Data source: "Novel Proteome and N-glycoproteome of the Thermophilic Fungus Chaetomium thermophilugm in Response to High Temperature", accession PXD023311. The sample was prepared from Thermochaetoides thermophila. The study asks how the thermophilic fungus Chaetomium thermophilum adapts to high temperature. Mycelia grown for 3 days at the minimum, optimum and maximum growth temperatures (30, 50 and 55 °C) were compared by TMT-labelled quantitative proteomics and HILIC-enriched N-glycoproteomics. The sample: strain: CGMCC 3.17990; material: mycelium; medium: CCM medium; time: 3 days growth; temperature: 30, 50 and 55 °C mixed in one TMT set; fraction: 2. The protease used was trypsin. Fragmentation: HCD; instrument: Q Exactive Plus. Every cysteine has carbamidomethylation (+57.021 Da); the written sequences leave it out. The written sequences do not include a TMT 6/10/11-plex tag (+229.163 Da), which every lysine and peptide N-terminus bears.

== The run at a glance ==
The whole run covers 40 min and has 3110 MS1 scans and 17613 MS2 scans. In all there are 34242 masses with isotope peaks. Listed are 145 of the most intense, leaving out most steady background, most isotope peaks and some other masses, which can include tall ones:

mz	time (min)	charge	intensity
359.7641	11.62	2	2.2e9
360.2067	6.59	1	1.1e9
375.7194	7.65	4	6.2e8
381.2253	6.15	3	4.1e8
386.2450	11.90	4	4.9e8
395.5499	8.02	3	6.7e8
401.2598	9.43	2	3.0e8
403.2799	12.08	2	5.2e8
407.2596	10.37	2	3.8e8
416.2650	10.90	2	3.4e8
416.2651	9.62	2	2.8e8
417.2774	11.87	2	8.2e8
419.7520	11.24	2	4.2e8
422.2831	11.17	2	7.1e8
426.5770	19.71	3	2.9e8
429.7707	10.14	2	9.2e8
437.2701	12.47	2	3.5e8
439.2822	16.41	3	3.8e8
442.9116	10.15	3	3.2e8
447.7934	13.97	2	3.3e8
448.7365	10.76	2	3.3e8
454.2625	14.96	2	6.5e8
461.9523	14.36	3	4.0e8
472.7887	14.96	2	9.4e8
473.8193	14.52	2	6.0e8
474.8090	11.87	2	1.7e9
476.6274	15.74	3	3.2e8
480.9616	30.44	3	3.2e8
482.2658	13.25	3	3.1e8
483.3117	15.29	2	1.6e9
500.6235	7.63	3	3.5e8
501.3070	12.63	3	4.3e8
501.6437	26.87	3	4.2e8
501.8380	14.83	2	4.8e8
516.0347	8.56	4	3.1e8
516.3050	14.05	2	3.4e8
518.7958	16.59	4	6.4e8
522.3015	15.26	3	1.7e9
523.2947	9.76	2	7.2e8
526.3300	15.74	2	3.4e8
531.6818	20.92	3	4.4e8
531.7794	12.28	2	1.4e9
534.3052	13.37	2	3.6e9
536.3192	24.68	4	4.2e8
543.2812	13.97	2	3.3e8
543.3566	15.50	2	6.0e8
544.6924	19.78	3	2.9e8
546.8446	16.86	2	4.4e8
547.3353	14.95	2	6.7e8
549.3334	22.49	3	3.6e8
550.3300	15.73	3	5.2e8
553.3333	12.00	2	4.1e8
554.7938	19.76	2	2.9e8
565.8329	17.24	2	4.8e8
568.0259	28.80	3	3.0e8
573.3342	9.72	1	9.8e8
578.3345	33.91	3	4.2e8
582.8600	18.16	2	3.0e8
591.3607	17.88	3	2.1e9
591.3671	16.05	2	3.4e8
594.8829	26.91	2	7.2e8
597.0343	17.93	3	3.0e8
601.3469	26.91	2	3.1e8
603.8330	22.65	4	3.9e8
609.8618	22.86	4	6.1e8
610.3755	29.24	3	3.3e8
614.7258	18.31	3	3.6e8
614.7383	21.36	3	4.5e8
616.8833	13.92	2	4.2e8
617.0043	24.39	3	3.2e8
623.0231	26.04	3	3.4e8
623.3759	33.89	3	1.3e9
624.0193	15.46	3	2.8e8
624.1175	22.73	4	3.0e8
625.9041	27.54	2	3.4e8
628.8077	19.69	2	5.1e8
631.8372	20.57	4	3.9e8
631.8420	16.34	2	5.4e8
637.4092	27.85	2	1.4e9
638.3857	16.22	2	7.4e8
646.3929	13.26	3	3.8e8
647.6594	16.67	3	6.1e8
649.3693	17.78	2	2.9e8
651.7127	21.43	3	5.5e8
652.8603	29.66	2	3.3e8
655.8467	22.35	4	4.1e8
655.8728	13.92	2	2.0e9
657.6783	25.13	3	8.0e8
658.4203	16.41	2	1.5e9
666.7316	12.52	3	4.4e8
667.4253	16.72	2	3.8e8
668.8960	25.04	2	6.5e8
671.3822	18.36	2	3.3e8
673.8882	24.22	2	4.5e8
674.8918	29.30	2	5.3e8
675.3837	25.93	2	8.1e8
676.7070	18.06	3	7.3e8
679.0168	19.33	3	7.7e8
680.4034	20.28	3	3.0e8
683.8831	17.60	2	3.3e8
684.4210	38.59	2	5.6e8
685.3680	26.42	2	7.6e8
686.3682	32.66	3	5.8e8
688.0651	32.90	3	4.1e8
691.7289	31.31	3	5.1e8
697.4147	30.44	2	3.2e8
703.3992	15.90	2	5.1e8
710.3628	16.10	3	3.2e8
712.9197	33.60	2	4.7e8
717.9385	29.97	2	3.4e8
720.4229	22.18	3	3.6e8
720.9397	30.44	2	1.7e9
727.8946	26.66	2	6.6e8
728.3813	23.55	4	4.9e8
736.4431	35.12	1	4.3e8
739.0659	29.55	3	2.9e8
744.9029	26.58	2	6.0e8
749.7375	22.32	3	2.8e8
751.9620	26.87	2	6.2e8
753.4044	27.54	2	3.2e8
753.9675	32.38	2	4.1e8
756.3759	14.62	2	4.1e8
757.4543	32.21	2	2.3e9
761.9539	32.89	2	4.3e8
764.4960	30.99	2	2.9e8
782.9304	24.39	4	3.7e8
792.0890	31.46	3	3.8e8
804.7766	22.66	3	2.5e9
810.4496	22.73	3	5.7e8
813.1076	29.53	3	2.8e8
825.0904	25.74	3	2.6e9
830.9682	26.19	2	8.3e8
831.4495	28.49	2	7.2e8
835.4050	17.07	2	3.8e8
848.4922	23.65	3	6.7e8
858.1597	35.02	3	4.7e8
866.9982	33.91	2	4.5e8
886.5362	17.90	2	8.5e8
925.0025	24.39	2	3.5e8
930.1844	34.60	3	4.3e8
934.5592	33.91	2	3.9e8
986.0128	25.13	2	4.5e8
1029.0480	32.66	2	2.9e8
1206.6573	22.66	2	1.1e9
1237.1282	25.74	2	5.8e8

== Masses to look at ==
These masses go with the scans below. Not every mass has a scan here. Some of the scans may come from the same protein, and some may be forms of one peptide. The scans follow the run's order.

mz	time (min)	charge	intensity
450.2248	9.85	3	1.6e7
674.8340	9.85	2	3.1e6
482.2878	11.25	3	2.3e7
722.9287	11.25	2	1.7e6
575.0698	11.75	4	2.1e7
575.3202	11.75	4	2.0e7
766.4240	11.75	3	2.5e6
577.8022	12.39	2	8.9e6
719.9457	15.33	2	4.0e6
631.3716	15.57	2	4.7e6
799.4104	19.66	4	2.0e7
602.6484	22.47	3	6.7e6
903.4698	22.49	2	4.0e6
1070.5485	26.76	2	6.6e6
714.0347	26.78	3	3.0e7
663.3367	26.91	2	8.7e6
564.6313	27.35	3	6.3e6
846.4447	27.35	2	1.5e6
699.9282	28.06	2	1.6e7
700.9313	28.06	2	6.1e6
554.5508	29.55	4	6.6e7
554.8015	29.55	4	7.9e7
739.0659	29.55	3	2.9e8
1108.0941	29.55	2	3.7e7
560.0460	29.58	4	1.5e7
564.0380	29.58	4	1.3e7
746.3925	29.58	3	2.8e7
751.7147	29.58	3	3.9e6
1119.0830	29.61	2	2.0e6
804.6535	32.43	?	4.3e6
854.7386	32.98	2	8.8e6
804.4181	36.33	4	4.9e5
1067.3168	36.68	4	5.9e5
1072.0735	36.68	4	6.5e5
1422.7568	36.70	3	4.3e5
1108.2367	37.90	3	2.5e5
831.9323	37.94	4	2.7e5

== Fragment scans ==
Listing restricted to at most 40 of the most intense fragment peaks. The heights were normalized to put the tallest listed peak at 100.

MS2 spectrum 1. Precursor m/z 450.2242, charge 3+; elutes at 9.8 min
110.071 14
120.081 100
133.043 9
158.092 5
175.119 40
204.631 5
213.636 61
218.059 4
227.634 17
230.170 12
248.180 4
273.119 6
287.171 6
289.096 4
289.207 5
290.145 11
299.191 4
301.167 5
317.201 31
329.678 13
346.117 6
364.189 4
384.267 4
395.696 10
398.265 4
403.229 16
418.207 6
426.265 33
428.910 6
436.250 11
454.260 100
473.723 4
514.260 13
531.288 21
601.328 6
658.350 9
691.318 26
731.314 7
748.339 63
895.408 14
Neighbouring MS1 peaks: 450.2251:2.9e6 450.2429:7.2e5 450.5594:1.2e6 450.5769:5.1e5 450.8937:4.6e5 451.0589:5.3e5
Assigned peaks: 175.12 y1 +R; 290.15 y2 +D; 403.23 y3 +I; 531.29 y4 +Q; 691.32 y5 +C; 748.34 y6 +G; 895.41 y7 +F; 317.20 b1 +S; 454.26 b2 +H; 227.63 b2 2+; 601.33 b3 +F; 301.17 b3 2+; 658.35 b4 +G; 329.68 b4 2+; 473.72 b6 2+ +CQ; 158.09 y1-NH3; 273.12 y2-NH3; 514.26 y4-NH3; 731.31 y6-NH3; 436.25 b2-H2O; 289.21 a1; 426.27 a2; 218.06 GC internal; 289.10 CQ internal; 346.12 GCQ internal; 110.07 imm. H; 120.08 imm. F; 133.04 imm. C(cam); 230.17 intact tag
Sequence: SHFGCQIDR
Confidence: 0.99

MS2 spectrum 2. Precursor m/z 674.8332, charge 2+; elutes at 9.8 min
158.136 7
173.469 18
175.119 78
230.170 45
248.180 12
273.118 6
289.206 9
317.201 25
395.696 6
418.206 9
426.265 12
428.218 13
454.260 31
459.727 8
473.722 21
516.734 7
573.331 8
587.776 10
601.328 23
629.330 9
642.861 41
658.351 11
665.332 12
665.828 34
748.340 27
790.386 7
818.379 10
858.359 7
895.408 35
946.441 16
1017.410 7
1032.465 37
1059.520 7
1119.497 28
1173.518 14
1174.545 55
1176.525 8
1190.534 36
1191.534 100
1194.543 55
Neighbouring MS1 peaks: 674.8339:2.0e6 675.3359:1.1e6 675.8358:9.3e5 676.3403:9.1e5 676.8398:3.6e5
The same neutral mass as scan 1, at another charge and at about the same time. Recurring here: that scan's b1, b2, b3, b4, b6 2+, y1, y6 and y7.
Assigned peaks: 175.12 y1 +R; 748.34 y6; 895.41 y7 +F; 1032.47 y8 +H; 516.73 y8 2+; 317.20 b1 +S; 454.26 b2 +H; 601.33 b3 +F; 658.35 b4 +G; 818.38 b5 +C; 946.44 b6 +Q; 473.72 b6 2+; 1059.52 b7 +I; 1174.55 b8 +D; 587.78 b8 2+; 273.12 y2-NH3; 289.21 a1; 426.27 a2; 573.33 a3; 790.39 a5; 665.83 precursor-H2O 2+; 230.17 intact tag
Sequence: SHFGCQIDR
Confidence: 0.99

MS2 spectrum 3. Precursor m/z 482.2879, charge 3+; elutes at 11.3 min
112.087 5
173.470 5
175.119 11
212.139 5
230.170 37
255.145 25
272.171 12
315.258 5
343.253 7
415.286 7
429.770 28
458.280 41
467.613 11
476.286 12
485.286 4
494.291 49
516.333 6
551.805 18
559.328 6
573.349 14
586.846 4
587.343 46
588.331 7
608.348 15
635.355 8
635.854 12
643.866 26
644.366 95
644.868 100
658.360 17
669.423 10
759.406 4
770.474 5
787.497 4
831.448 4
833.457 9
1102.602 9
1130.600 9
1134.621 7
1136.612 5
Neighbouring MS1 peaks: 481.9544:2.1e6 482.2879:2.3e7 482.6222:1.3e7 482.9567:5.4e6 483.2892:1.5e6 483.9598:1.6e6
Assigned peaks: 175.12 y1 +R; 272.17 y2 +P; 787.50 y5 +TGK; 429.77 y6 2+ +A; 494.29 y7 2+ +E; 1102.60 y8 +D; 551.81 y8 2+; 343.25 b1 +I; 458.28 b2 +D; 658.36 b4 +EA; 759.41 b5 +T; 587.34 b7 2+ +GK; 255.15 y2-NH3; 669.42 y4-NH3; 770.47 y5-NH3; 485.29 y7-H2O 2+; 315.26 a1; 559.33 a3; 476.29 precursor-H2O 3+; 415.29 GK internal; 516.33 TGK internal; 112.09 imm. R-NH3; 230.17 intact tag
Sequence: IDEATGKPR
Confidence: 0.99

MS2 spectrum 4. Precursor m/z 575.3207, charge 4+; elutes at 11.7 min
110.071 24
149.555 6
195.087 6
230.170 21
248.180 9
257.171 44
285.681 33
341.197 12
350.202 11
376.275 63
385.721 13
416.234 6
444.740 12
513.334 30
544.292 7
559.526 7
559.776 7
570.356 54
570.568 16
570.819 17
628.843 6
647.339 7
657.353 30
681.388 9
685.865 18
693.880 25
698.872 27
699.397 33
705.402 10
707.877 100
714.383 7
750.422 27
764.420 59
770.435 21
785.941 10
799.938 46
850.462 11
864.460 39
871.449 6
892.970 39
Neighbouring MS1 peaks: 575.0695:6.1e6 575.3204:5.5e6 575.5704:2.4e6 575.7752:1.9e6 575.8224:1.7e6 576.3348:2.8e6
Assigned peaks: 376.28 y1 +K; 513.33 y2 +H; 257.17 y2 2+; 570.36 y3 +G; 285.68 y3 2+; 699.40 y4 +E; 350.20 y4 2+; 770.44 y5 +A; 385.72 y5 2+; 705.40 y12 2+; 416.23 b2 +GE; 544.29 b4 +GA; 444.74 b7 2+ +TSR; 628.84 b11 2+; 657.35 b12 2+ +G; 707.88 b13 2+ +T; 764.42 b14 2+ +L; 799.94 b15 2+ +A; 864.46 b16 2+ +E; 892.97 b17 2+ +G; 681.39 y4-H2O; 341.20 y4-H2O 2+; 871.45 b7-NH3; 698.87 b13-H2O 2+; 570.57 precursor-H2O 4+; 570.82 precursor-NH3 4+; 195.09 GH internal; 110.07 imm. H; 230.17 intact tag
Sequence: GEGATSRPLGTGTLAEGHK via the M+1 peak
Confidence: 0.99

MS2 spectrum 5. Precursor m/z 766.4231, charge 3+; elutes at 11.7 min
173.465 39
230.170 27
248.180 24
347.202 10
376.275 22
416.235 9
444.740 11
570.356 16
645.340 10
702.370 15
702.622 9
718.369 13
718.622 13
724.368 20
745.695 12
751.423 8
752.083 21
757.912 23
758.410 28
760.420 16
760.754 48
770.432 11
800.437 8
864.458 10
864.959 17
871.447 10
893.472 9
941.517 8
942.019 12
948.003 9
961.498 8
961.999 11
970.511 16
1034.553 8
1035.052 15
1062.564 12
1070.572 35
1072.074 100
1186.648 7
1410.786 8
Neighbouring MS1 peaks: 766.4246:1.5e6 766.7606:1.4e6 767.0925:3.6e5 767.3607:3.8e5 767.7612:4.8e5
Assigned peaks: 376.28 y1 +K; 570.36 y3 +GH; 770.43 y5 +AE; 941.52 y17 2+; 416.24 b2 +GE; 645.34 b5 +GAT; 444.74 b7 2+ +SR; 864.46 b16 2+; 961.50 b18 2+ +GH; 871.45 b7-NH3; 760.42 precursor-H2O 3+; 760.75 precursor-NH3 3+; 230.17 intact tag; 864.96 b16 2+ isotope; 942.02 y17 2+ isotope; 962.00 b18 2+ isotope
Sequence: GEGATSRPLGTGTLAEGHK
Confidence: 0.90

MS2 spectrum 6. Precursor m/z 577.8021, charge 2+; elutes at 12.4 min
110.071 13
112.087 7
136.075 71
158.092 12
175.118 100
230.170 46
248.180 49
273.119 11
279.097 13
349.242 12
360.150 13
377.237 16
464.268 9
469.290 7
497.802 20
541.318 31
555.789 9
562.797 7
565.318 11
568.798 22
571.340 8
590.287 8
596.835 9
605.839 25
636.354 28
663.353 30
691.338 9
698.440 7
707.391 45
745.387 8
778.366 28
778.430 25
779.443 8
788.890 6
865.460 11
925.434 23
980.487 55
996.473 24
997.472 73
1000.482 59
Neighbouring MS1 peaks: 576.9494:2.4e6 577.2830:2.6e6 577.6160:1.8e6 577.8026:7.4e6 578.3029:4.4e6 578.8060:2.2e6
Assigned peaks: 175.12 y1 +R; 590.29 y6; 691.34 y7 +T; 778.37 y8 +S; 377.24 b1 +F; 464.27 b2 +S; 565.32 b3 +T; 636.35 b4 +A; 707.39 b5 +A; 778.43 b6 +A; 865.46 b7 +S; 980.49 b8 +D; 158.09 y1-NH3; 273.12 y2-NH3; 360.15 y3-NH3; 349.24 a1; 568.80 precursor-H2O 2+; 112.09 imm. R-NH3; 230.17 intact tag
Sequence: FSTAAASDR
Confidence: 0.99

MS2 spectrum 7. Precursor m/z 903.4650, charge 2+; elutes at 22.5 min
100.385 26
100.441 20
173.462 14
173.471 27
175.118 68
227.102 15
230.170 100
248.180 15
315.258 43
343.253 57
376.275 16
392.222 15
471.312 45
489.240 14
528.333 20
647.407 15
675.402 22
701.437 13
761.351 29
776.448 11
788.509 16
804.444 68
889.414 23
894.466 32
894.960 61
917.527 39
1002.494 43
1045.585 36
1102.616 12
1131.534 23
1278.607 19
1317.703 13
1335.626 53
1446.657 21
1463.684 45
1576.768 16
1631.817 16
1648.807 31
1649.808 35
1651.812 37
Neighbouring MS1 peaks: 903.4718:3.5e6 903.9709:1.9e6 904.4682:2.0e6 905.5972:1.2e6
Assigned peaks: 175.12 y1 +R; 489.24 y5; 761.35 y8 +GSQ; 889.41 y9 +Q; 1002.49 y10 +L; 1131.53 y11 +E; 1278.61 y12 +F; 1335.63 y13 +G; 1463.68 y14 +Q; 343.25 b1 +L; 471.31 b2 +Q; 528.33 b3 +G; 675.40 b4 +F; 804.44 b5 +E; 917.53 b6 +L; 1045.59 b7 +Q; 1102.62 b8 +G; 1317.70 b10 +SQ; 1631.82 b14; 1446.66 y14-NH3; 315.26 a1; 647.41 a4; 776.45 a5; 894.47 precursor-H2O 2+; 894.96 precursor-NH3 2+; 230.17 intact tag
Sequence: LQGFELQGSQAAGDR
Confidence: 0.99

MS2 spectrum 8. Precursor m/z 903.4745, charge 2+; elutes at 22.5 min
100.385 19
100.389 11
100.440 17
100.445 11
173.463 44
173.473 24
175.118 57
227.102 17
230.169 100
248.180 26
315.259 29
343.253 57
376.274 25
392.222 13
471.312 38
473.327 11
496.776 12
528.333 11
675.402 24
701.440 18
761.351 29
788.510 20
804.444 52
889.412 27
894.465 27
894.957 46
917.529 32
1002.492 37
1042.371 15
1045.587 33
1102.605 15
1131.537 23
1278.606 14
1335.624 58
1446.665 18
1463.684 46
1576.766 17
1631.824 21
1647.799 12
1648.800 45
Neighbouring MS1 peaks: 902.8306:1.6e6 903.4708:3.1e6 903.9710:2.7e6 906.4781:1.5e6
Same precursor as scan 7 and at about the same time. Shared peaks include that scan's y1, y8, y9, y10, y11, y12, y13 and y14.
Assigned peaks: 175.12 y1 +R; 761.35 y8; 889.41 y9 +Q; 1002.49 y10 +L; 1131.54 y11 +E; 1278.61 y12 +F; 1335.62 y13 +G; 1463.68 y14 +Q; 343.25 b1 +L; 471.31 b2 +Q; 528.33 b3 +G; 675.40 b4 +F; 804.44 b5 +E; 917.53 b6 +L; 1045.59 b7 +Q; 1102.61 b8 +G; 1631.82 b14; 1446.67 y14-NH3; 315.26 a1; 894.47 precursor-H2O 2+; 894.96 precursor-NH3 2+; 230.17 intact tag
Sequence: LQGFELQGSQAAGDR
Confidence: 0.90

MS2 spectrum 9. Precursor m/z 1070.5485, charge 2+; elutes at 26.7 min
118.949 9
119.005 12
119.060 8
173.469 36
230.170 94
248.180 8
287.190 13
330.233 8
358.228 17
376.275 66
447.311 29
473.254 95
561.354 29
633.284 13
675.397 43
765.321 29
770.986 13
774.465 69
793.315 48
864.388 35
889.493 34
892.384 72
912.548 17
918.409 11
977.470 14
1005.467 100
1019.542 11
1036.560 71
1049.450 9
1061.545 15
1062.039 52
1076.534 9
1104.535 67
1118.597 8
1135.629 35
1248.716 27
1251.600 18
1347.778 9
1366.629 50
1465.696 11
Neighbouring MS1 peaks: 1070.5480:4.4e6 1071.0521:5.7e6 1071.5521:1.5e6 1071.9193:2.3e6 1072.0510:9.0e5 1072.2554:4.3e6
Assigned peaks: 376.28 y1 +K; 447.31 y2 +A; 561.35 y3 +N; 675.40 y4 +N; 774.47 y5 +V; 889.49 y6 +D; 1036.56 y7 +F; 1135.63 y8 +V; 1248.72 y9 +L; 1347.78 y10 +V; 287.19 b1 +G; 358.23 b2 +A; 473.25 b3 +D; 633.28 b4 +C; 793.32 b5 +C; 892.38 b6 +V; 1005.47 b7 +L; 1104.54 b8 +V; 1251.60 b9 +F; 1366.63 b10 +D; 1465.70 b11 +V; 1019.54 y7-NH3; 1118.60 y8-NH3; 330.23 a2; 765.32 a5; 864.39 a6; 977.47 a7; 1076.53 a8; 1061.55 precursor-H2O 2+; 1062.04 precursor-NH3 2+; 230.17 intact tag
Sequence: GADCCVLVFDVNNAK
Confidence: 0.99

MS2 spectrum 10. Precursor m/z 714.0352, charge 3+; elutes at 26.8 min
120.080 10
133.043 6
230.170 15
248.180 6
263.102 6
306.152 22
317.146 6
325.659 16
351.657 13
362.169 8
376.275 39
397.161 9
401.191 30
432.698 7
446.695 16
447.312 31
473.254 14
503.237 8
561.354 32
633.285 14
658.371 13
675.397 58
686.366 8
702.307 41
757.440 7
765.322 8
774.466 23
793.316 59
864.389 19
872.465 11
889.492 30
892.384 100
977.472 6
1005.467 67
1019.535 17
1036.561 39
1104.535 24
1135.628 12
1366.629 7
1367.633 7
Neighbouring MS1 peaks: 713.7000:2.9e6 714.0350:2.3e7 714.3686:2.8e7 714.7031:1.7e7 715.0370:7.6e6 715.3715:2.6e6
The same neutral mass as scan 9, at another charge and at about the same time. Shared peaks include that scan's y1, y2, y3, y4, y5, y6, y7 and y8.
Assigned peaks: 376.28 y1 +K; 447.31 y2 +A; 561.35 y3 +N; 675.40 y4 +N; 774.47 y5 +V; 889.49 y6 +D; 1036.56 y7 +F; 1135.63 y8 +V; 473.25 b3 +GAD; 633.29 b4 +C; 793.32 b5 +C; 892.38 b6 +V; 1005.47 b7 +L; 1104.54 b8 +V; 1366.63 b10 +FD; 658.37 y4-NH3; 757.44 y5-NH3; 872.47 y6-NH3; 1019.54 y7-NH3; 765.32 a5; 864.39 a6; 977.47 a7; 263.10 FD internal; 362.17 VFD internal; 120.08 imm. F; 133.04 imm. C(cam); 230.17 intact tag; 1367.63 b10 isotope
Sequence: GADCCVLVFDVNNAK
Confidence: 0.99

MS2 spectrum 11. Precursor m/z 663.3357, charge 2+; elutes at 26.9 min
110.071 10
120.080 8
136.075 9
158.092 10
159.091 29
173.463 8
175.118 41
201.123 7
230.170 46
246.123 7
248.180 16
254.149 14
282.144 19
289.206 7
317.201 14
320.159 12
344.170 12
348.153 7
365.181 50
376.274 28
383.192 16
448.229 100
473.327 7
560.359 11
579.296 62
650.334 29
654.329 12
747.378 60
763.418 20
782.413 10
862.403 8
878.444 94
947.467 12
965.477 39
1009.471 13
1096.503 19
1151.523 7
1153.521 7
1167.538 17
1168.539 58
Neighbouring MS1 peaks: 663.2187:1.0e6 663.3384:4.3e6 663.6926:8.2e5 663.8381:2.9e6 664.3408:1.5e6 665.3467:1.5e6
Assigned peaks: 175.12 y1 +R; 448.23 y3 +SW; 747.38 y6 +ALD; 862.40 y7 +D; 1009.47 y8 +F; 317.20 b1 +S; 579.30 b3 +FD; 650.33 b4 +A; 763.42 b5 +L; 878.44 b6 +D; 965.48 b7 +S; 158.09 y1-NH3; 344.17 y2-NH3; 947.47 b7-H2O; 289.21 a1; 654.33 precursor-H2O 2+; 120.08 imm. F; 159.09 imm. W; 230.17 intact tag
Sequence: SFDALDSWR
Confidence: 0.99

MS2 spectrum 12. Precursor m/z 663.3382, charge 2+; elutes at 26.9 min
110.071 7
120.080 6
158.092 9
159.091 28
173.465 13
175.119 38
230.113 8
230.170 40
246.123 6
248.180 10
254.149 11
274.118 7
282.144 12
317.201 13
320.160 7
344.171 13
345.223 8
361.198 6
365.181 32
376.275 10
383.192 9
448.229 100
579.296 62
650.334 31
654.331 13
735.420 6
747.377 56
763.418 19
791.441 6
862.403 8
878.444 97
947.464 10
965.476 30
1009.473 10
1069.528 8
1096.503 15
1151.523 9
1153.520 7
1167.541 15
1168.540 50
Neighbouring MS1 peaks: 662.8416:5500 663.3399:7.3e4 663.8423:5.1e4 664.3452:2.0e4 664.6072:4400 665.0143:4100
The same precursor as scan 11 and at about the same time. The peaks in common include that scan's b5, b6, b7, y1, y3, y6, y7 and y8.
Assigned peaks: 175.12 y1 +R; 361.20 y2 +W; 448.23 y3 +S; 747.38 y6 +ALD; 862.40 y7 +D; 1009.47 y8 +F; 317.20 b1 +S; 579.30 b3 +FD; 650.33 b4 +A; 763.42 b5 +L; 878.44 b6 +D; 965.48 b7 +S; 158.09 y1-NH3; 344.17 y2-NH3; 947.46 b7-H2O; 735.42 a5; 654.33 precursor-H2O 2+; 246.12 SW-CO internal; 274.12 SW internal; 120.08 imm. F; 159.09 imm. W; 230.17 intact tag
Sequence: SFDALDSWR
Confidence: 0.99

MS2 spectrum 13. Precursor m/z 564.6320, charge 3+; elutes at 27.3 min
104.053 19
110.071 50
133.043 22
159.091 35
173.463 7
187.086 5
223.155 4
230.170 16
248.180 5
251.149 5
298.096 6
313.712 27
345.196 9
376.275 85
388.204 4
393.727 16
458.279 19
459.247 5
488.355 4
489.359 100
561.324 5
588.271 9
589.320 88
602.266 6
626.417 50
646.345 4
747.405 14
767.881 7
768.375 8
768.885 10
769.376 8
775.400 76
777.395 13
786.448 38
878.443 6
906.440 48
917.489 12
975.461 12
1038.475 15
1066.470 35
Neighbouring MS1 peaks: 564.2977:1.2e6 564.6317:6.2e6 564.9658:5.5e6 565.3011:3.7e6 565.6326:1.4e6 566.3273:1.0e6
Assigned peaks: 376.28 y1 +K; 489.36 y2 +L; 626.42 y3 +H; 313.71 y3 2+; 786.45 y4 +C; 393.73 y4 2+; 917.49 y5 +M; 459.25 y5 2+; 345.20 b1 +D; 458.28 b2 +L; 589.32 b3 +M; 775.40 b4 +W; 906.44 b5 +M; 1066.47 b6 +C; 602.27 b7 2+ +H; 561.32 a3; 747.41 a4; 878.44 a5; 1038.48 a6; 223.16 HL-CO internal; 251.15 HL internal; 298.10 CH internal; 104.05 imm. M; 110.07 imm. H; 133.04 imm. C(cam); 159.09 imm. W; 230.17 intact tag
Sequence: DLMWMCHLK
Confidence: 0.99

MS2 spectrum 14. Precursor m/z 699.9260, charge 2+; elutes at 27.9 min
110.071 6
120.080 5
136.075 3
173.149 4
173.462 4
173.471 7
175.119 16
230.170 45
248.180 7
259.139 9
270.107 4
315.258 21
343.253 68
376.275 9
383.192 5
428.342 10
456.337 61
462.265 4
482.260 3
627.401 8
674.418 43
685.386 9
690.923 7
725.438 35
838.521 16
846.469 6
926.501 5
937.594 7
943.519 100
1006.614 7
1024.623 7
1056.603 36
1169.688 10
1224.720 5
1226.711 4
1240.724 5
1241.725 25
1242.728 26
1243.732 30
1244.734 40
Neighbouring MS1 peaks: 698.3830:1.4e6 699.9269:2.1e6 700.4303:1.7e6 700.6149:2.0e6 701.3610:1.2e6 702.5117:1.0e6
Assigned peaks: 175.12 y1 +R; 462.27 y4 +SVT; 674.42 y6 +LV; 846.47 y8 +GD; 943.52 y9 +P; 1056.60 y10 +L; 343.25 b1 +L; 456.34 b2 +L; 725.44 b5 +PGD; 838.52 b6 +L; 937.59 b7 +V; 1024.62 b8 +S; 259.14 y2-NH3; 1006.61 b8-H2O; 315.26 a1; 428.34 a2; 690.92 precursor-H2O 2+; 270.11 PGD internal; 383.19 LPGD internal; 482.26 PGDLV internal; 230.17 intact tag
Sequence: LLPGDLVSVTR
Confidence: 0.99

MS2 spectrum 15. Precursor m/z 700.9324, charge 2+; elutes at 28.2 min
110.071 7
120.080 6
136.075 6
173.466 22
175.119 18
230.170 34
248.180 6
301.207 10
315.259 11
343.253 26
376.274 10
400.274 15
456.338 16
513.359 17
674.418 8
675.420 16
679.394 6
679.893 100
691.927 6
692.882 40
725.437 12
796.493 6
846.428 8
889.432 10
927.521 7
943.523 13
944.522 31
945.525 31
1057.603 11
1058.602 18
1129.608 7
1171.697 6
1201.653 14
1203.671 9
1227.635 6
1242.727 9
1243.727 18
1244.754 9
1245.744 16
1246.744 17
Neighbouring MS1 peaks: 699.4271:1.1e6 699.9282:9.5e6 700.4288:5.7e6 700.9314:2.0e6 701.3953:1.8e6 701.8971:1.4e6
Assigned peaks: 175.12 y1 +R; 674.42 y6; 943.52 y9 +PGD; 343.25 b1 +L; 456.34 b2 +L; 725.44 b5 +PGD; 315.26 a1; 230.17 intact tag; 675.42 y6 isotope; 944.52 y9 isotope; 945.53 y9 2nd isotope
Sequence: LLPGDLVSVTR via the M+2 peak
Confidence: 0.70

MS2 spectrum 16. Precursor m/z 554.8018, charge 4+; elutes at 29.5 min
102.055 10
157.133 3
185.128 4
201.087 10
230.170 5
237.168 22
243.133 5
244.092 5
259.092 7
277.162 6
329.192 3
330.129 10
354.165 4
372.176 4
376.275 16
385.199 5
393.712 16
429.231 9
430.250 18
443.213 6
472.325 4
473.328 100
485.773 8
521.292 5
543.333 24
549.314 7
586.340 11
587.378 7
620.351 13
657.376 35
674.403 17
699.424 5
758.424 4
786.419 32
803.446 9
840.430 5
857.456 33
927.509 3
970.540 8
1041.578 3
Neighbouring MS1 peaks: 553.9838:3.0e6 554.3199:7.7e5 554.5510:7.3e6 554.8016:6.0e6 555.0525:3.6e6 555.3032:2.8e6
Assigned peaks: 376.28 y1 +K; 473.33 y2 +P; 237.17 y2 2+; 674.40 y4 +SN; 803.45 y5 +E; 430.25 b2 +EA; 543.33 b3 +L; 657.38 b4 +N; 786.42 b5 +E; 857.46 b6 +A; 970.54 b7 +L; 1041.58 b8 +A; 329.19 y4-NH3 2+; 393.71 y5-NH3 2+; 840.43 b6-NH3; 758.42 a5; 157.13 AL-CO internal; 185.13 AL internal; 201.09 EA internal; 243.13 EL internal; 244.09 NE internal; 259.09 EE internal; 330.13 AEE internal; 354.17 EEL-H2O internal; 372.18 EEL internal; 443.21 LAEE internal; 102.06 imm. E; 230.17 intact tag
Sequence: EALNEALAEELESNPK via the M+1 peak
Confidence: 0.99

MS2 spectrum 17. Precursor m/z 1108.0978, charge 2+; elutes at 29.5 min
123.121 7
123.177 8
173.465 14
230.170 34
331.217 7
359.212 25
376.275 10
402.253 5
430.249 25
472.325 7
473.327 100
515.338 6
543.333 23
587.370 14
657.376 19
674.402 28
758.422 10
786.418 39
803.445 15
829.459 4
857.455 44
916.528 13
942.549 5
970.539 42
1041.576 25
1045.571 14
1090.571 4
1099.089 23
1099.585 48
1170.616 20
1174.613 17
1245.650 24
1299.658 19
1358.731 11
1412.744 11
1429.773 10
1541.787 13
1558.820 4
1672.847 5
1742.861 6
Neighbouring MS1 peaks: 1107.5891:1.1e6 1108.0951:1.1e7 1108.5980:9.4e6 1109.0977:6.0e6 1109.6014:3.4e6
Assigned peaks: 376.28 y1 +K; 473.33 y2 +P; 587.37 y3 +N; 674.40 y4 +S; 803.45 y5 +E; 916.53 y6 +L; 1045.57 y7 +E; 1174.61 y8 +E; 1245.65 y9 +A; 1358.73 y10 +L; 1429.77 y11 +A; 1558.82 y12 +E; 1672.85 y13 +N; 359.21 b1 +E; 430.25 b2 +A; 543.33 b3 +L; 657.38 b4 +N; 786.42 b5 +E; 857.46 b6 +A; 970.54 b7 +L; 1041.58 b8 +A; 1170.62 b9 +E; 1299.66 b10 +E; 1412.74 b11 +L; 1541.79 b12 +E; 1742.86 b14 +SN; 331.22 a1; 402.25 a2; 515.34 a3; 758.42 a5; 829.46 a6; 942.55 a7; 1099.09 precursor-H2O 2+; 1099.59 precursor-NH3 2+; 230.17 intact tag
Sequence: EALNEALAEELESNPK
Confidence: 0.99

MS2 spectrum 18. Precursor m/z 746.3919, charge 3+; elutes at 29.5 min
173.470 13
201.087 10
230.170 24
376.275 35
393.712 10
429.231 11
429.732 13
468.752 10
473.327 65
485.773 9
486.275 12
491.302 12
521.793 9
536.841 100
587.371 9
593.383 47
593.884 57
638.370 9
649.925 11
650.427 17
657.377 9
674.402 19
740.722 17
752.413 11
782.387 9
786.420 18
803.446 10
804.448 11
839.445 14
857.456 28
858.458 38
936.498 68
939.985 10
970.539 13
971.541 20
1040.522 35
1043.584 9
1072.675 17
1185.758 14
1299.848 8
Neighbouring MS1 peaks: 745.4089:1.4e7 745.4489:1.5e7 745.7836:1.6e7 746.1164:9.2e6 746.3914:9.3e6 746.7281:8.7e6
Compared with scan 17, this peptide measures about 21.97 Da heavier. Recurring here: scan 17's b5, b6, b7, y1, y2, y3, y4 and y5.
Assigned peaks: 376.28 y1 +K; 473.33 y2 +P; 587.37 y3 +N; 674.40 y4 +S; 803.45 y5 +E; 939.99 y15 2+; 657.38 b4; 786.42 b5 +E; 857.46 b6 +A; 970.54 b7 +L; 393.71 y5-NH3 2+; 782.39 y12-NH3 2+; 839.45 b6-H2O; 740.72 precursor-NH3 3+; 230.17 intact tag
Sequence: EALNEALAEELESNPK plus a sodium ion in place of a proton (+21.982 Da), site not determined
Confidence: 0.90

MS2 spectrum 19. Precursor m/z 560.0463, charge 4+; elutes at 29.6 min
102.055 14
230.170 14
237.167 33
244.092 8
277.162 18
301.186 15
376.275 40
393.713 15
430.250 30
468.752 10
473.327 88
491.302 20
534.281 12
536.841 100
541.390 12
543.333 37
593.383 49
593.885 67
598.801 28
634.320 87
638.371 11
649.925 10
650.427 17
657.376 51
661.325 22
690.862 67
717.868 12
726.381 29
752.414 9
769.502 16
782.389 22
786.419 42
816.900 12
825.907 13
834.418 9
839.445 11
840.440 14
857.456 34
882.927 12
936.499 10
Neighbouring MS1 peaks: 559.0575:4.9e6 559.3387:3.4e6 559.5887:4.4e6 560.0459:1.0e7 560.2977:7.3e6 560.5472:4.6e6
The same neutral mass as scan 18, in a different charge state and at about the same time. A modification may sit on another residue here, which would move the fragments between the two sites. The peaks in common include that scan's b4, b5, b6, y1 and y2.
Assigned peaks: 376.28 y1 +K; 473.33 y2 +P; 237.17 y2 2+; 598.80 y8 2+; 634.32 y9 2+ +A; 690.86 y10 2+ +L; 726.38 y11 2+ +A; 430.25 b2 +EA; 543.33 b3 +L; 657.38 b4 +N; 786.42 b5 +E; 857.46 b6 +A; 393.71 y5-NH3 2+; 717.87 y11-NH3 2+; 782.39 y12-NH3 2+; 839.45 b6-H2O; 244.09 NE internal; 102.06 imm. E; 230.17 intact tag
Sequence: EALNEALAEELESNPK with a sodium ion in place of a proton (+21.982 Da) (unlocalised)
Confidence: 0.90

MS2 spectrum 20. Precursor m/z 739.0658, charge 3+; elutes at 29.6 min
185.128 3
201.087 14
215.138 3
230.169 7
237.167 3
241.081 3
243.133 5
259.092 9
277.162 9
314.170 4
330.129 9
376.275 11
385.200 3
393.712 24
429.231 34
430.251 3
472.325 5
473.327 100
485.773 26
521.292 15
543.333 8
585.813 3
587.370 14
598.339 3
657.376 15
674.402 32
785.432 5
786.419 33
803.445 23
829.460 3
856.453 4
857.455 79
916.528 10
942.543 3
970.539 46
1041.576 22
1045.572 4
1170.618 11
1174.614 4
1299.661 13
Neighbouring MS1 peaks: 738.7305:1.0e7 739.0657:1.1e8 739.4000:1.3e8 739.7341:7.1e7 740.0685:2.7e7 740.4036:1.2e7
The same neutral mass as scan 17, in a different charge state and at about the same time. Shared peaks include scan 17's y1, y2, y3, y4, y5, y6, y7 and y8.
Assigned peaks: 376.28 y1 +K; 473.33 y2 +P; 237.17 y2 2+; 587.37 y3 +N; 674.40 y4 +S; 803.45 y5 +E; 916.53 y6 +L; 1045.57 y7 +E; 1174.61 y8 +E; 430.25 b2 +EA; 543.33 b3 +L; 657.38 b4 +N; 786.42 b5 +E; 857.46 b6 +A; 970.54 b7 +L; 1041.58 b8 +A; 1170.62 b9 +E; 1299.66 b10 +E; 785.43 y5-H2O; 393.71 y5-NH3 2+; 829.46 a6; 942.54 a7; 185.13 AL internal; 201.09 EA internal; 215.14 EL-CO internal; 241.08 EE-H2O internal; 243.13 EL internal; 259.09 EE internal; 314.17 EAL internal; 330.13 AEE internal; 230.17 intact tag
Sequence: EALNEALAEELESNPK
Confidence: 0.99

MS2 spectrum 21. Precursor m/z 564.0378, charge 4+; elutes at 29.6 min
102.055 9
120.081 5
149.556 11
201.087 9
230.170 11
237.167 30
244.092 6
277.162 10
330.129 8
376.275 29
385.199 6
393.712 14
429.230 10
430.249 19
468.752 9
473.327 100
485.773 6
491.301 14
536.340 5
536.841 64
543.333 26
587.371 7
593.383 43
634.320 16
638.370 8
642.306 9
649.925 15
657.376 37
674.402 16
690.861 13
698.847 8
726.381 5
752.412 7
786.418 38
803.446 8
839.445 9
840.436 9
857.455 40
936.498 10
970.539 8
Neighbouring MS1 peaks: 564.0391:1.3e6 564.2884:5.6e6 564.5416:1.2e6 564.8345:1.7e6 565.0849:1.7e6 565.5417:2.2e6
Compared with scan 17, this peptide measures about 37.94 Da heavier. The peaks in common include that scan's b5, b6, b7, y1, y2, y3, y4 and y5.
Assigned peaks: 376.28 y1 +K; 473.33 y2 +P; 237.17 y2 2+; 587.37 y3 +N; 674.40 y4 +S; 803.45 y5 +E; 642.31 y9 2+; 698.85 y10 2+ +L; 430.25 b2 +EA; 543.33 b3 +L; 657.38 b4 +N; 786.42 b5 +E; 857.46 b6 +A; 970.54 b7 +L; 393.71 y5-NH3 2+; 839.45 b6-H2O; 840.44 b6-NH3; 201.09 EA internal; 244.09 NE internal; 102.06 imm. E; 230.17 intact tag
Sequence: EALNEALAEELESNPK and a calcium ion in place of two protons (+37.947 Da), position not fixed by the fragments
Confidence: 0.90

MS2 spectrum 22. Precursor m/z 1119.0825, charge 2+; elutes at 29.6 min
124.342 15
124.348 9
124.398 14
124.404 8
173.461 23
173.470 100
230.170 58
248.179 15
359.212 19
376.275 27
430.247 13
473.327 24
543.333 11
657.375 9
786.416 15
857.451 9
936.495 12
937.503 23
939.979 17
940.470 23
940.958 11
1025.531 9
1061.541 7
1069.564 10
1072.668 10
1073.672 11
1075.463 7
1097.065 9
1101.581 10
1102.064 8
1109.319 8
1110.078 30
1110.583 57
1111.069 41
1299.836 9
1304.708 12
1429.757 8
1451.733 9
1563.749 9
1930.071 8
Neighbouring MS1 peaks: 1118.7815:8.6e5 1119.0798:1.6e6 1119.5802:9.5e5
Same neutral mass as scan 18, in a different charge state and at about the same time. A modification may sit on another residue here, which would move the fragments between the two sites. The peaks in common include scan 18's b4, b5, b6, y1, y2 and y15 2+.
Assigned peaks: 376.28 y1 +K; 473.33 y2 +P; 939.98 y15 2+; 359.21 b1 +E; 430.25 b2 +A; 543.33 b3 +L; 657.38 b4 +N; 786.42 b5 +E; 857.45 b6 +A; 1563.75 b12; 1110.08 precursor-H2O 2+; 230.17 intact tag; 1110.58 precursor-H2O 2+ isotope
Sequence: EALNEALAEELESNPK and a sodium ion in place of a proton (+21.982 Da), position not fixed by the fragments
Confidence: 0.90

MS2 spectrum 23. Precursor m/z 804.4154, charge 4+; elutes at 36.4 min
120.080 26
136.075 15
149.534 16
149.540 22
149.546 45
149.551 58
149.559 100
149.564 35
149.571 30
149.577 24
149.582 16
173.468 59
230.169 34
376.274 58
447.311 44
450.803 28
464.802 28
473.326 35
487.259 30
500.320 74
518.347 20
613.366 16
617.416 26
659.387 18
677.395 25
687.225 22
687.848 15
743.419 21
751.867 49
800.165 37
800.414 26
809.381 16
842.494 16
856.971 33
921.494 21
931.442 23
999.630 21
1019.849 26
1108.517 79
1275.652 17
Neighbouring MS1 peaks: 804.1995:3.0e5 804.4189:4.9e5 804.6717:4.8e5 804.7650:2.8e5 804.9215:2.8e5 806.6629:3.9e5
Assigned peaks: nothing assigned
Sequence: unidentified

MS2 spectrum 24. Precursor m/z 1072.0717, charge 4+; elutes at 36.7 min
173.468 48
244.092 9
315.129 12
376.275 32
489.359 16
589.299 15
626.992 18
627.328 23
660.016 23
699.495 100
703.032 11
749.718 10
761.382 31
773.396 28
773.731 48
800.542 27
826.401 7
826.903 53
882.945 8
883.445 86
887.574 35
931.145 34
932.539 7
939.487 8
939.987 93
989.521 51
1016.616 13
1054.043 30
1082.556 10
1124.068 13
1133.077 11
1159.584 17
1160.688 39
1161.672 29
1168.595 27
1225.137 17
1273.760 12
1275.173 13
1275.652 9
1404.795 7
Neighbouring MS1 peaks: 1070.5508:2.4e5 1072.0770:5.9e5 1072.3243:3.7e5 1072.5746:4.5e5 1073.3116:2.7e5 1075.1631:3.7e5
Assigned peaks: 376.28 y1 +K; 489.36 y2 +L; 699.50 y4 +PL; 800.54 y5 +T; 887.57 y6 +S; 1016.62 y7 +E; 1273.76 y10 +LSG; 932.54 b4; 761.38 b10 2+; 826.90 b11 2+ +M; 883.45 b12 2+ +I; 939.99 b13 2+ +L; 989.52 b14 2+ +V; 1054.04 b15 2+ +E; 1082.56 b16 2+ +G; 1133.08 b17 2+ +T; 1168.60 b18 2+ +A; 1225.14 b19 2+ +I; 1124.07 b17-H2O 2+; 1159.58 b18-H2O 2+; 244.09 NE internal; 315.13 NEA internal
Sequence: TKEDSGVACDMILVEGTAIVNEAM(+15.99)LSGESTPLLK via the M+3 peak
Confidence: 0.95

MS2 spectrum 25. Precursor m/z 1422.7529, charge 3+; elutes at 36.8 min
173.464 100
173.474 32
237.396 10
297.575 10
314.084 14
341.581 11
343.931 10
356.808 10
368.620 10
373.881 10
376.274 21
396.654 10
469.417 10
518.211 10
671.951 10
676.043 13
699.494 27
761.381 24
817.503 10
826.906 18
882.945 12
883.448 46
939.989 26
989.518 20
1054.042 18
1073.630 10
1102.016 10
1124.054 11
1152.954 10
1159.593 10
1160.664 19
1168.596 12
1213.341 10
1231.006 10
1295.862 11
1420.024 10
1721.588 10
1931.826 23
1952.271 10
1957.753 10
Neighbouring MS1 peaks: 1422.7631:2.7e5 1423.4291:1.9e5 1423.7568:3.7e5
Assigned peaks: 376.27 y1 +K; 699.49 y4 +PLL; 1073.63 y8; 1160.66 y9 +S; 817.50 b3 +TKE; 761.38 b10 2+; 826.91 b11 2+ +M; 883.45 b12 2+ +I; 939.99 b13 2+ +L; 989.52 b14 2+ +V; 1054.04 b15 2+ +E; 1168.60 b18 2+ +GTA; 1124.05 b17-H2O 2+; 1159.59 b18-H2O 2+
Sequence: TKEDSGVACDMILVEGTAIVNEAMLSGESTPLLK
Confidence: 0.90

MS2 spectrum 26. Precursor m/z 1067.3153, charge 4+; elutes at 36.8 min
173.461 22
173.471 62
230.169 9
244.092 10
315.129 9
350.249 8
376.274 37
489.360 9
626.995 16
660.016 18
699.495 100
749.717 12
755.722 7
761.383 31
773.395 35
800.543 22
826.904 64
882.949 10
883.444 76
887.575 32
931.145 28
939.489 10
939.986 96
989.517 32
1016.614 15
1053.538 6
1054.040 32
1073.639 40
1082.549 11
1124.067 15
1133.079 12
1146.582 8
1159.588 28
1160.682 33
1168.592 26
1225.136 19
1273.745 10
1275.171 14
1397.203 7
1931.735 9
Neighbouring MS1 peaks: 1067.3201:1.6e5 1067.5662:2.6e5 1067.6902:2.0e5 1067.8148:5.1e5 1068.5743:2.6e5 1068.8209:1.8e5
The same neutral mass as scan 25, at another charge and at about the same time. Shared peaks include that scan's b13 2+, b14 2+, b15 2+, b18 2+, y1, y4, y8 and y9.
Assigned peaks: 376.27 y1 +K; 489.36 y2 +L; 699.50 y4 +PL; 350.25 y4 2+; 800.54 y5 +T; 887.58 y6 +S; 1016.61 y7 +E; 1073.64 y8 +G; 1160.68 y9 +S; 1273.75 y10 +L; 761.38 b10 2+; 826.90 b11 2+ +M; 883.44 b12 2+ +I; 939.99 b13 2+ +L; 989.52 b14 2+ +V; 1054.04 b15 2+ +E; 1082.55 b16 2+ +G; 1133.08 b17 2+ +T; 1168.59 b18 2+ +A; 1225.14 b19 2+ +I; 1124.07 b17-H2O 2+; 1159.59 b18-H2O 2+; 244.09 NE internal; 315.13 NEA internal; 230.17 intact tag
Sequence: TKEDSGVACDMILVEGTAIVNEAMLSGESTPLLK
Confidence: 0.99

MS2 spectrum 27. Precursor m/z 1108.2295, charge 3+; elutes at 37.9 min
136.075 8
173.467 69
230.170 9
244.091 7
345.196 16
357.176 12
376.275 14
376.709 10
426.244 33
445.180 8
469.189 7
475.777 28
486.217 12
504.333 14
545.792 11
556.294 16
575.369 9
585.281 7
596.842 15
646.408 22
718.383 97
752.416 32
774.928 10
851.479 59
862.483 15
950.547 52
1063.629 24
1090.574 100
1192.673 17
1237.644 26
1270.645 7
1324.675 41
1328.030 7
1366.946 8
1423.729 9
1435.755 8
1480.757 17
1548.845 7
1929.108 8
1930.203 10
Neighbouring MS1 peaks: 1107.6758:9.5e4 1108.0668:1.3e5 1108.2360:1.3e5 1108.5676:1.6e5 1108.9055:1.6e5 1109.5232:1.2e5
Assigned peaks: 376.28 y1 +K; 504.33 y2 +Q; 575.37 y3 +A; 646.41 y4 +A; 862.48 y6 +SE; 1090.57 y8 +PM; 545.79 y8 2+; 1237.64 y9 +F; 1324.68 y10 +S; 1423.73 y11 +V; 1480.76 y12 +G; 345.20 b1 +D; 556.29 b3 +PN; 752.42 b5 +PV; 851.48 b6 +V; 950.55 b7 +V; 1063.63 b8 +L; 1192.67 b9 +E; 1435.76 b11 +NE; 1548.85 b12 +L; 244.09 EN internal; 357.18 LEN internal; 486.22 LENE internal; 136.08 imm. Y; 230.17 intact tag
Sequence: DPNPVVVLENELMYGVSFPMSEAAQK
Confidence: 0.90

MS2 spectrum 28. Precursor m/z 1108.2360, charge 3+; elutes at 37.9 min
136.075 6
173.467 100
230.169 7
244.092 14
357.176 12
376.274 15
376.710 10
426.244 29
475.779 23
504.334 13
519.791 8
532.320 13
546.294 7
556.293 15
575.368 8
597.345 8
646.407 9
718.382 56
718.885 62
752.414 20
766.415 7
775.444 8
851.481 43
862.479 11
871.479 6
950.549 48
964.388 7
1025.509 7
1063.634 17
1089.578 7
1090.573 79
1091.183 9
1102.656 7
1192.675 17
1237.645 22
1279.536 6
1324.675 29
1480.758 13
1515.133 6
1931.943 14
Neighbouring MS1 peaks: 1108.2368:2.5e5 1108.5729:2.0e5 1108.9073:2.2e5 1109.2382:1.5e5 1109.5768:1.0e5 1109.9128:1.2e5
Same precursor as scan 27 and at about the same time. Recurring here: that scan's y2, y3, y4, y6, y8, y9, y10 and y12.
Assigned peaks: 376.27 y1 +K; 504.33 y2 +Q; 575.37 y3 +A; 646.41 y4 +A; 775.44 y5 +E; 862.48 y6 +S; 1090.57 y8 +PM; 1237.65 y9 +F; 1324.68 y10 +S; 1480.76 y12 +GV; 556.29 b3 +DPN; 752.41 b5 +PV; 851.48 b6 +V; 950.55 b7 +V; 1063.63 b8 +L; 1192.68 b9 +E; 244.09 EN internal; 357.18 LEN internal; 136.08 imm. Y; 230.17 intact tag
Sequence: DPNPVVVLENELMYGVSFPMSEAAQK
Confidence: 0.99

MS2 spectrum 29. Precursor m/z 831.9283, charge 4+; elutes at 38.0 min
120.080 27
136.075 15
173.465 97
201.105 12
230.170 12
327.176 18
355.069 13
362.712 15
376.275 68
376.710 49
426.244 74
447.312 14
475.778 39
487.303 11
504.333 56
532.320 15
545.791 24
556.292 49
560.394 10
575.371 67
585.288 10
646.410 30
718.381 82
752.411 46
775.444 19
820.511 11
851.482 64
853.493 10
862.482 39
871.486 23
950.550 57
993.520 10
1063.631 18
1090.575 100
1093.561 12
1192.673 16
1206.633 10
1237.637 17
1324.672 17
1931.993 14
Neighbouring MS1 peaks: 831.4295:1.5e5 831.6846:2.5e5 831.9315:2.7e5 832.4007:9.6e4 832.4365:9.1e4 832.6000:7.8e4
Assigned peaks: 376.28 y1 +K; 504.33 y2 +Q; 575.37 y3 +A; 646.41 y4 +A; 775.44 y5 +E; 862.48 y6 +S; 993.52 y7 +M; 1090.58 y8 +P; 545.79 y8 2+; 1237.64 y9 +F; 1324.67 y10 +S; 556.29 b3 +DPN; 752.41 b5 +PV; 851.48 b6 +V; 950.55 b7 +V; 1063.63 b8 +L; 1192.67 b9 +E; 487.30 y2-NH3; 120.08 imm. F; 136.08 imm. Y; 230.17 intact tag
Sequence: DPNPVVVLENELMYGVSFPMSEAAQK via the M+2 peak
Confidence: 0.75
Could also be: DPNPVVVLEN(+0.98)ELMYGVSFPMSEAAQK via the M+1 peak (prob. 0.15)
Either deamidation, or the instrument picked a heavier isotope.

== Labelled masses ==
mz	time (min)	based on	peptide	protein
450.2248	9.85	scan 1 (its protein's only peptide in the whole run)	SHFGCQIDR	Uncharacterized protein (G0RYA0) (rests on one peptide)
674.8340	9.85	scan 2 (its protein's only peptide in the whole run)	SHFGCQIDR	Uncharacterized protein (G0RYA0) (rests on one peptide)
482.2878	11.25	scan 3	IDEATGKPR	Putative bhlh/zip transcription factor (G0S0G3)
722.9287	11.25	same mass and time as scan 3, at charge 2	IDEATGKPR	Putative bhlh/zip transcription factor (G0S0G3)
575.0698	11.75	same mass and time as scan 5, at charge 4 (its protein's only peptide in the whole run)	GEGATSRPLGTGTLAEGHK	3'(2'),5'-bisphosphate nucleotidase (G0S8U6) (rests on one peptide)
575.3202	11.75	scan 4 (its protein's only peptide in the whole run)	GEGATSRPLGTGTLAEGHK via the M+1 peak	3'(2'),5'-bisphosphate nucleotidase (G0S8U6) (rests on one peptide)
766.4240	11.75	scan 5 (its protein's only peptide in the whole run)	GEGATSRPLGTGTLAEGHK	3'(2'),5'-bisphosphate nucleotidase (G0S8U6) (rests on one peptide)
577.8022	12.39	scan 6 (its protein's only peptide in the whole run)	FSTAAASDR	Dihydroneopterin aldolase-like protein (G0SBI8) (rests on one peptide)
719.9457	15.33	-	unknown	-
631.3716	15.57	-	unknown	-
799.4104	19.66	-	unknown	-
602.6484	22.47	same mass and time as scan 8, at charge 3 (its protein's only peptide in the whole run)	LQGFELQGSQAAGDR	Pre-mRNA processing factor 4 (PRP4)-like domain-containing protein (G0SBU2) (rests on one peptide)
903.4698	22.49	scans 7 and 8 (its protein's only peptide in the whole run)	LQGFELQGSQAAGDR	Pre-mRNA processing factor 4 (PRP4)-like domain-containing protein (G0SBU2) (rests on one peptide)
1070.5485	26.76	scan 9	GADCCVLVFDVNNAK	Rab small monomeric GTPase-like protein (G0SGE1)
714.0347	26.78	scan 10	GADCCVLVFDVNNAK	Rab small monomeric GTPase-like protein (G0SGE1)
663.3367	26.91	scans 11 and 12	SFDALDSWR	Rab small monomeric GTPase-like protein (G0SGE1)
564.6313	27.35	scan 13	DLMWMCHLK	Putative bhlh/zip transcription factor (G0S0G3)
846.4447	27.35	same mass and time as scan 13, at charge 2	DLMWMCHLK	Putative bhlh/zip transcription factor (G0S0G3)
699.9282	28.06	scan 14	LLPGDLVSVTR	Cation-transporting ATPase-like protein (G0S4Z4)
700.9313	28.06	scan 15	LLPGDLVSVTR via the M+2 peak (uncertain)	Cation-transporting ATPase-like protein (G0S4Z4), if the peptide is right
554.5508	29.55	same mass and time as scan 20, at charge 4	EALNEALAEELESNPK	CTHT_0006350
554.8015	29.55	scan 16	EALNEALAEELESNPK via the M+1 peak	CTHT_0006350
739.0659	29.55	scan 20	EALNEALAEELESNPK	CTHT_0006350
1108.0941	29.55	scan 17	EALNEALAEELESNPK	CTHT_0006350
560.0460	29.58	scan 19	EALNEALAEELESNPK with a sodium ion in place of a proton (+21.982 Da) (unlocalised)	CTHT_0006350
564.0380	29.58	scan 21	EALNEALAEELESNPK, carrying a calcium ion in place of two protons (+37.947 Da) at an undetermined site	CTHT_0006350
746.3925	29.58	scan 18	EALNEALAEELESNPK and a sodium ion in place of a proton (+21.982 Da), position not fixed by the fragments	CTHT_0006350
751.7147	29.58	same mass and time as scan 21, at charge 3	EALNEALAEELESNPK and a calcium ion in place of two protons (+37.947 Da), position not fixed by the fragments	CTHT_0006350
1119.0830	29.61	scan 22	EALNEALAEELESNPK with a sodium ion in place of a proton (+21.982 Da); the site is not settled	CTHT_0006350
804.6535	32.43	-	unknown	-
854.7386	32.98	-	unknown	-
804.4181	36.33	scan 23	unknown	-
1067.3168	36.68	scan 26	TKEDSGVACDMILVEGTAIVNEAMLSGESTPLLK	Cation-transporting ATPase-like protein (G0S4Z4)
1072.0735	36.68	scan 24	TKEDSGVACDMILVEGTAIVNEAM(+15.99)LSGESTPLLK via the M+3 peak	Cation-transporting ATPase-like protein (G0S4Z4)
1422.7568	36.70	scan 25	TKEDSGVACDMILVEGTAIVNEAMLSGESTPLLK	Cation-transporting ATPase-like protein (G0S4Z4)
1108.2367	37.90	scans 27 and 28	DPNPVVVLENELMYGVSFPMSEAAQK	CTHT_0006350
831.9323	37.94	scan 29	DPNPVVVLENELMYGVSFPMSEAAQK via the M+2 peak (uncertain)	CTHT_0006350

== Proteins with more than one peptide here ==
- Scans 3 and 13: 2 peptides of Putative bhlh/zip transcription factor (CTHT_0009920, G0S0G3, Chaetomium thermophilum). These scans cover residues 388-396 and 436-444 of its 536 residues.
- Scans 9, 10, 11 and 12: 2 peptides of Rab small monomeric GTPase-like protein (CTHT_0065990, G0SGE1, Chaetomium thermophilum). These scans cover residues 80-103 of its 205 residues.
- Scans 14, 24, 25 and 26: 2 peptides of Cation-transporting ATPase-like protein (CTHT_0032200, G0S4Z4, Chaetomium thermophilum). These scans cover residues 277-321 of its 1328 residues. Scan 15 may belong here too.
- Scans 16, 17, 18, 19, 20, 21, 22, 27, 28 and 29: 2 peptides of Pyruvate dehydrogenase E1 component subunit beta, mitochondrial (CTHT_0006350, G0RYE0, Chaetomium thermophilum). These scans cover residues 60-75 and 216-241 of its 382 residues.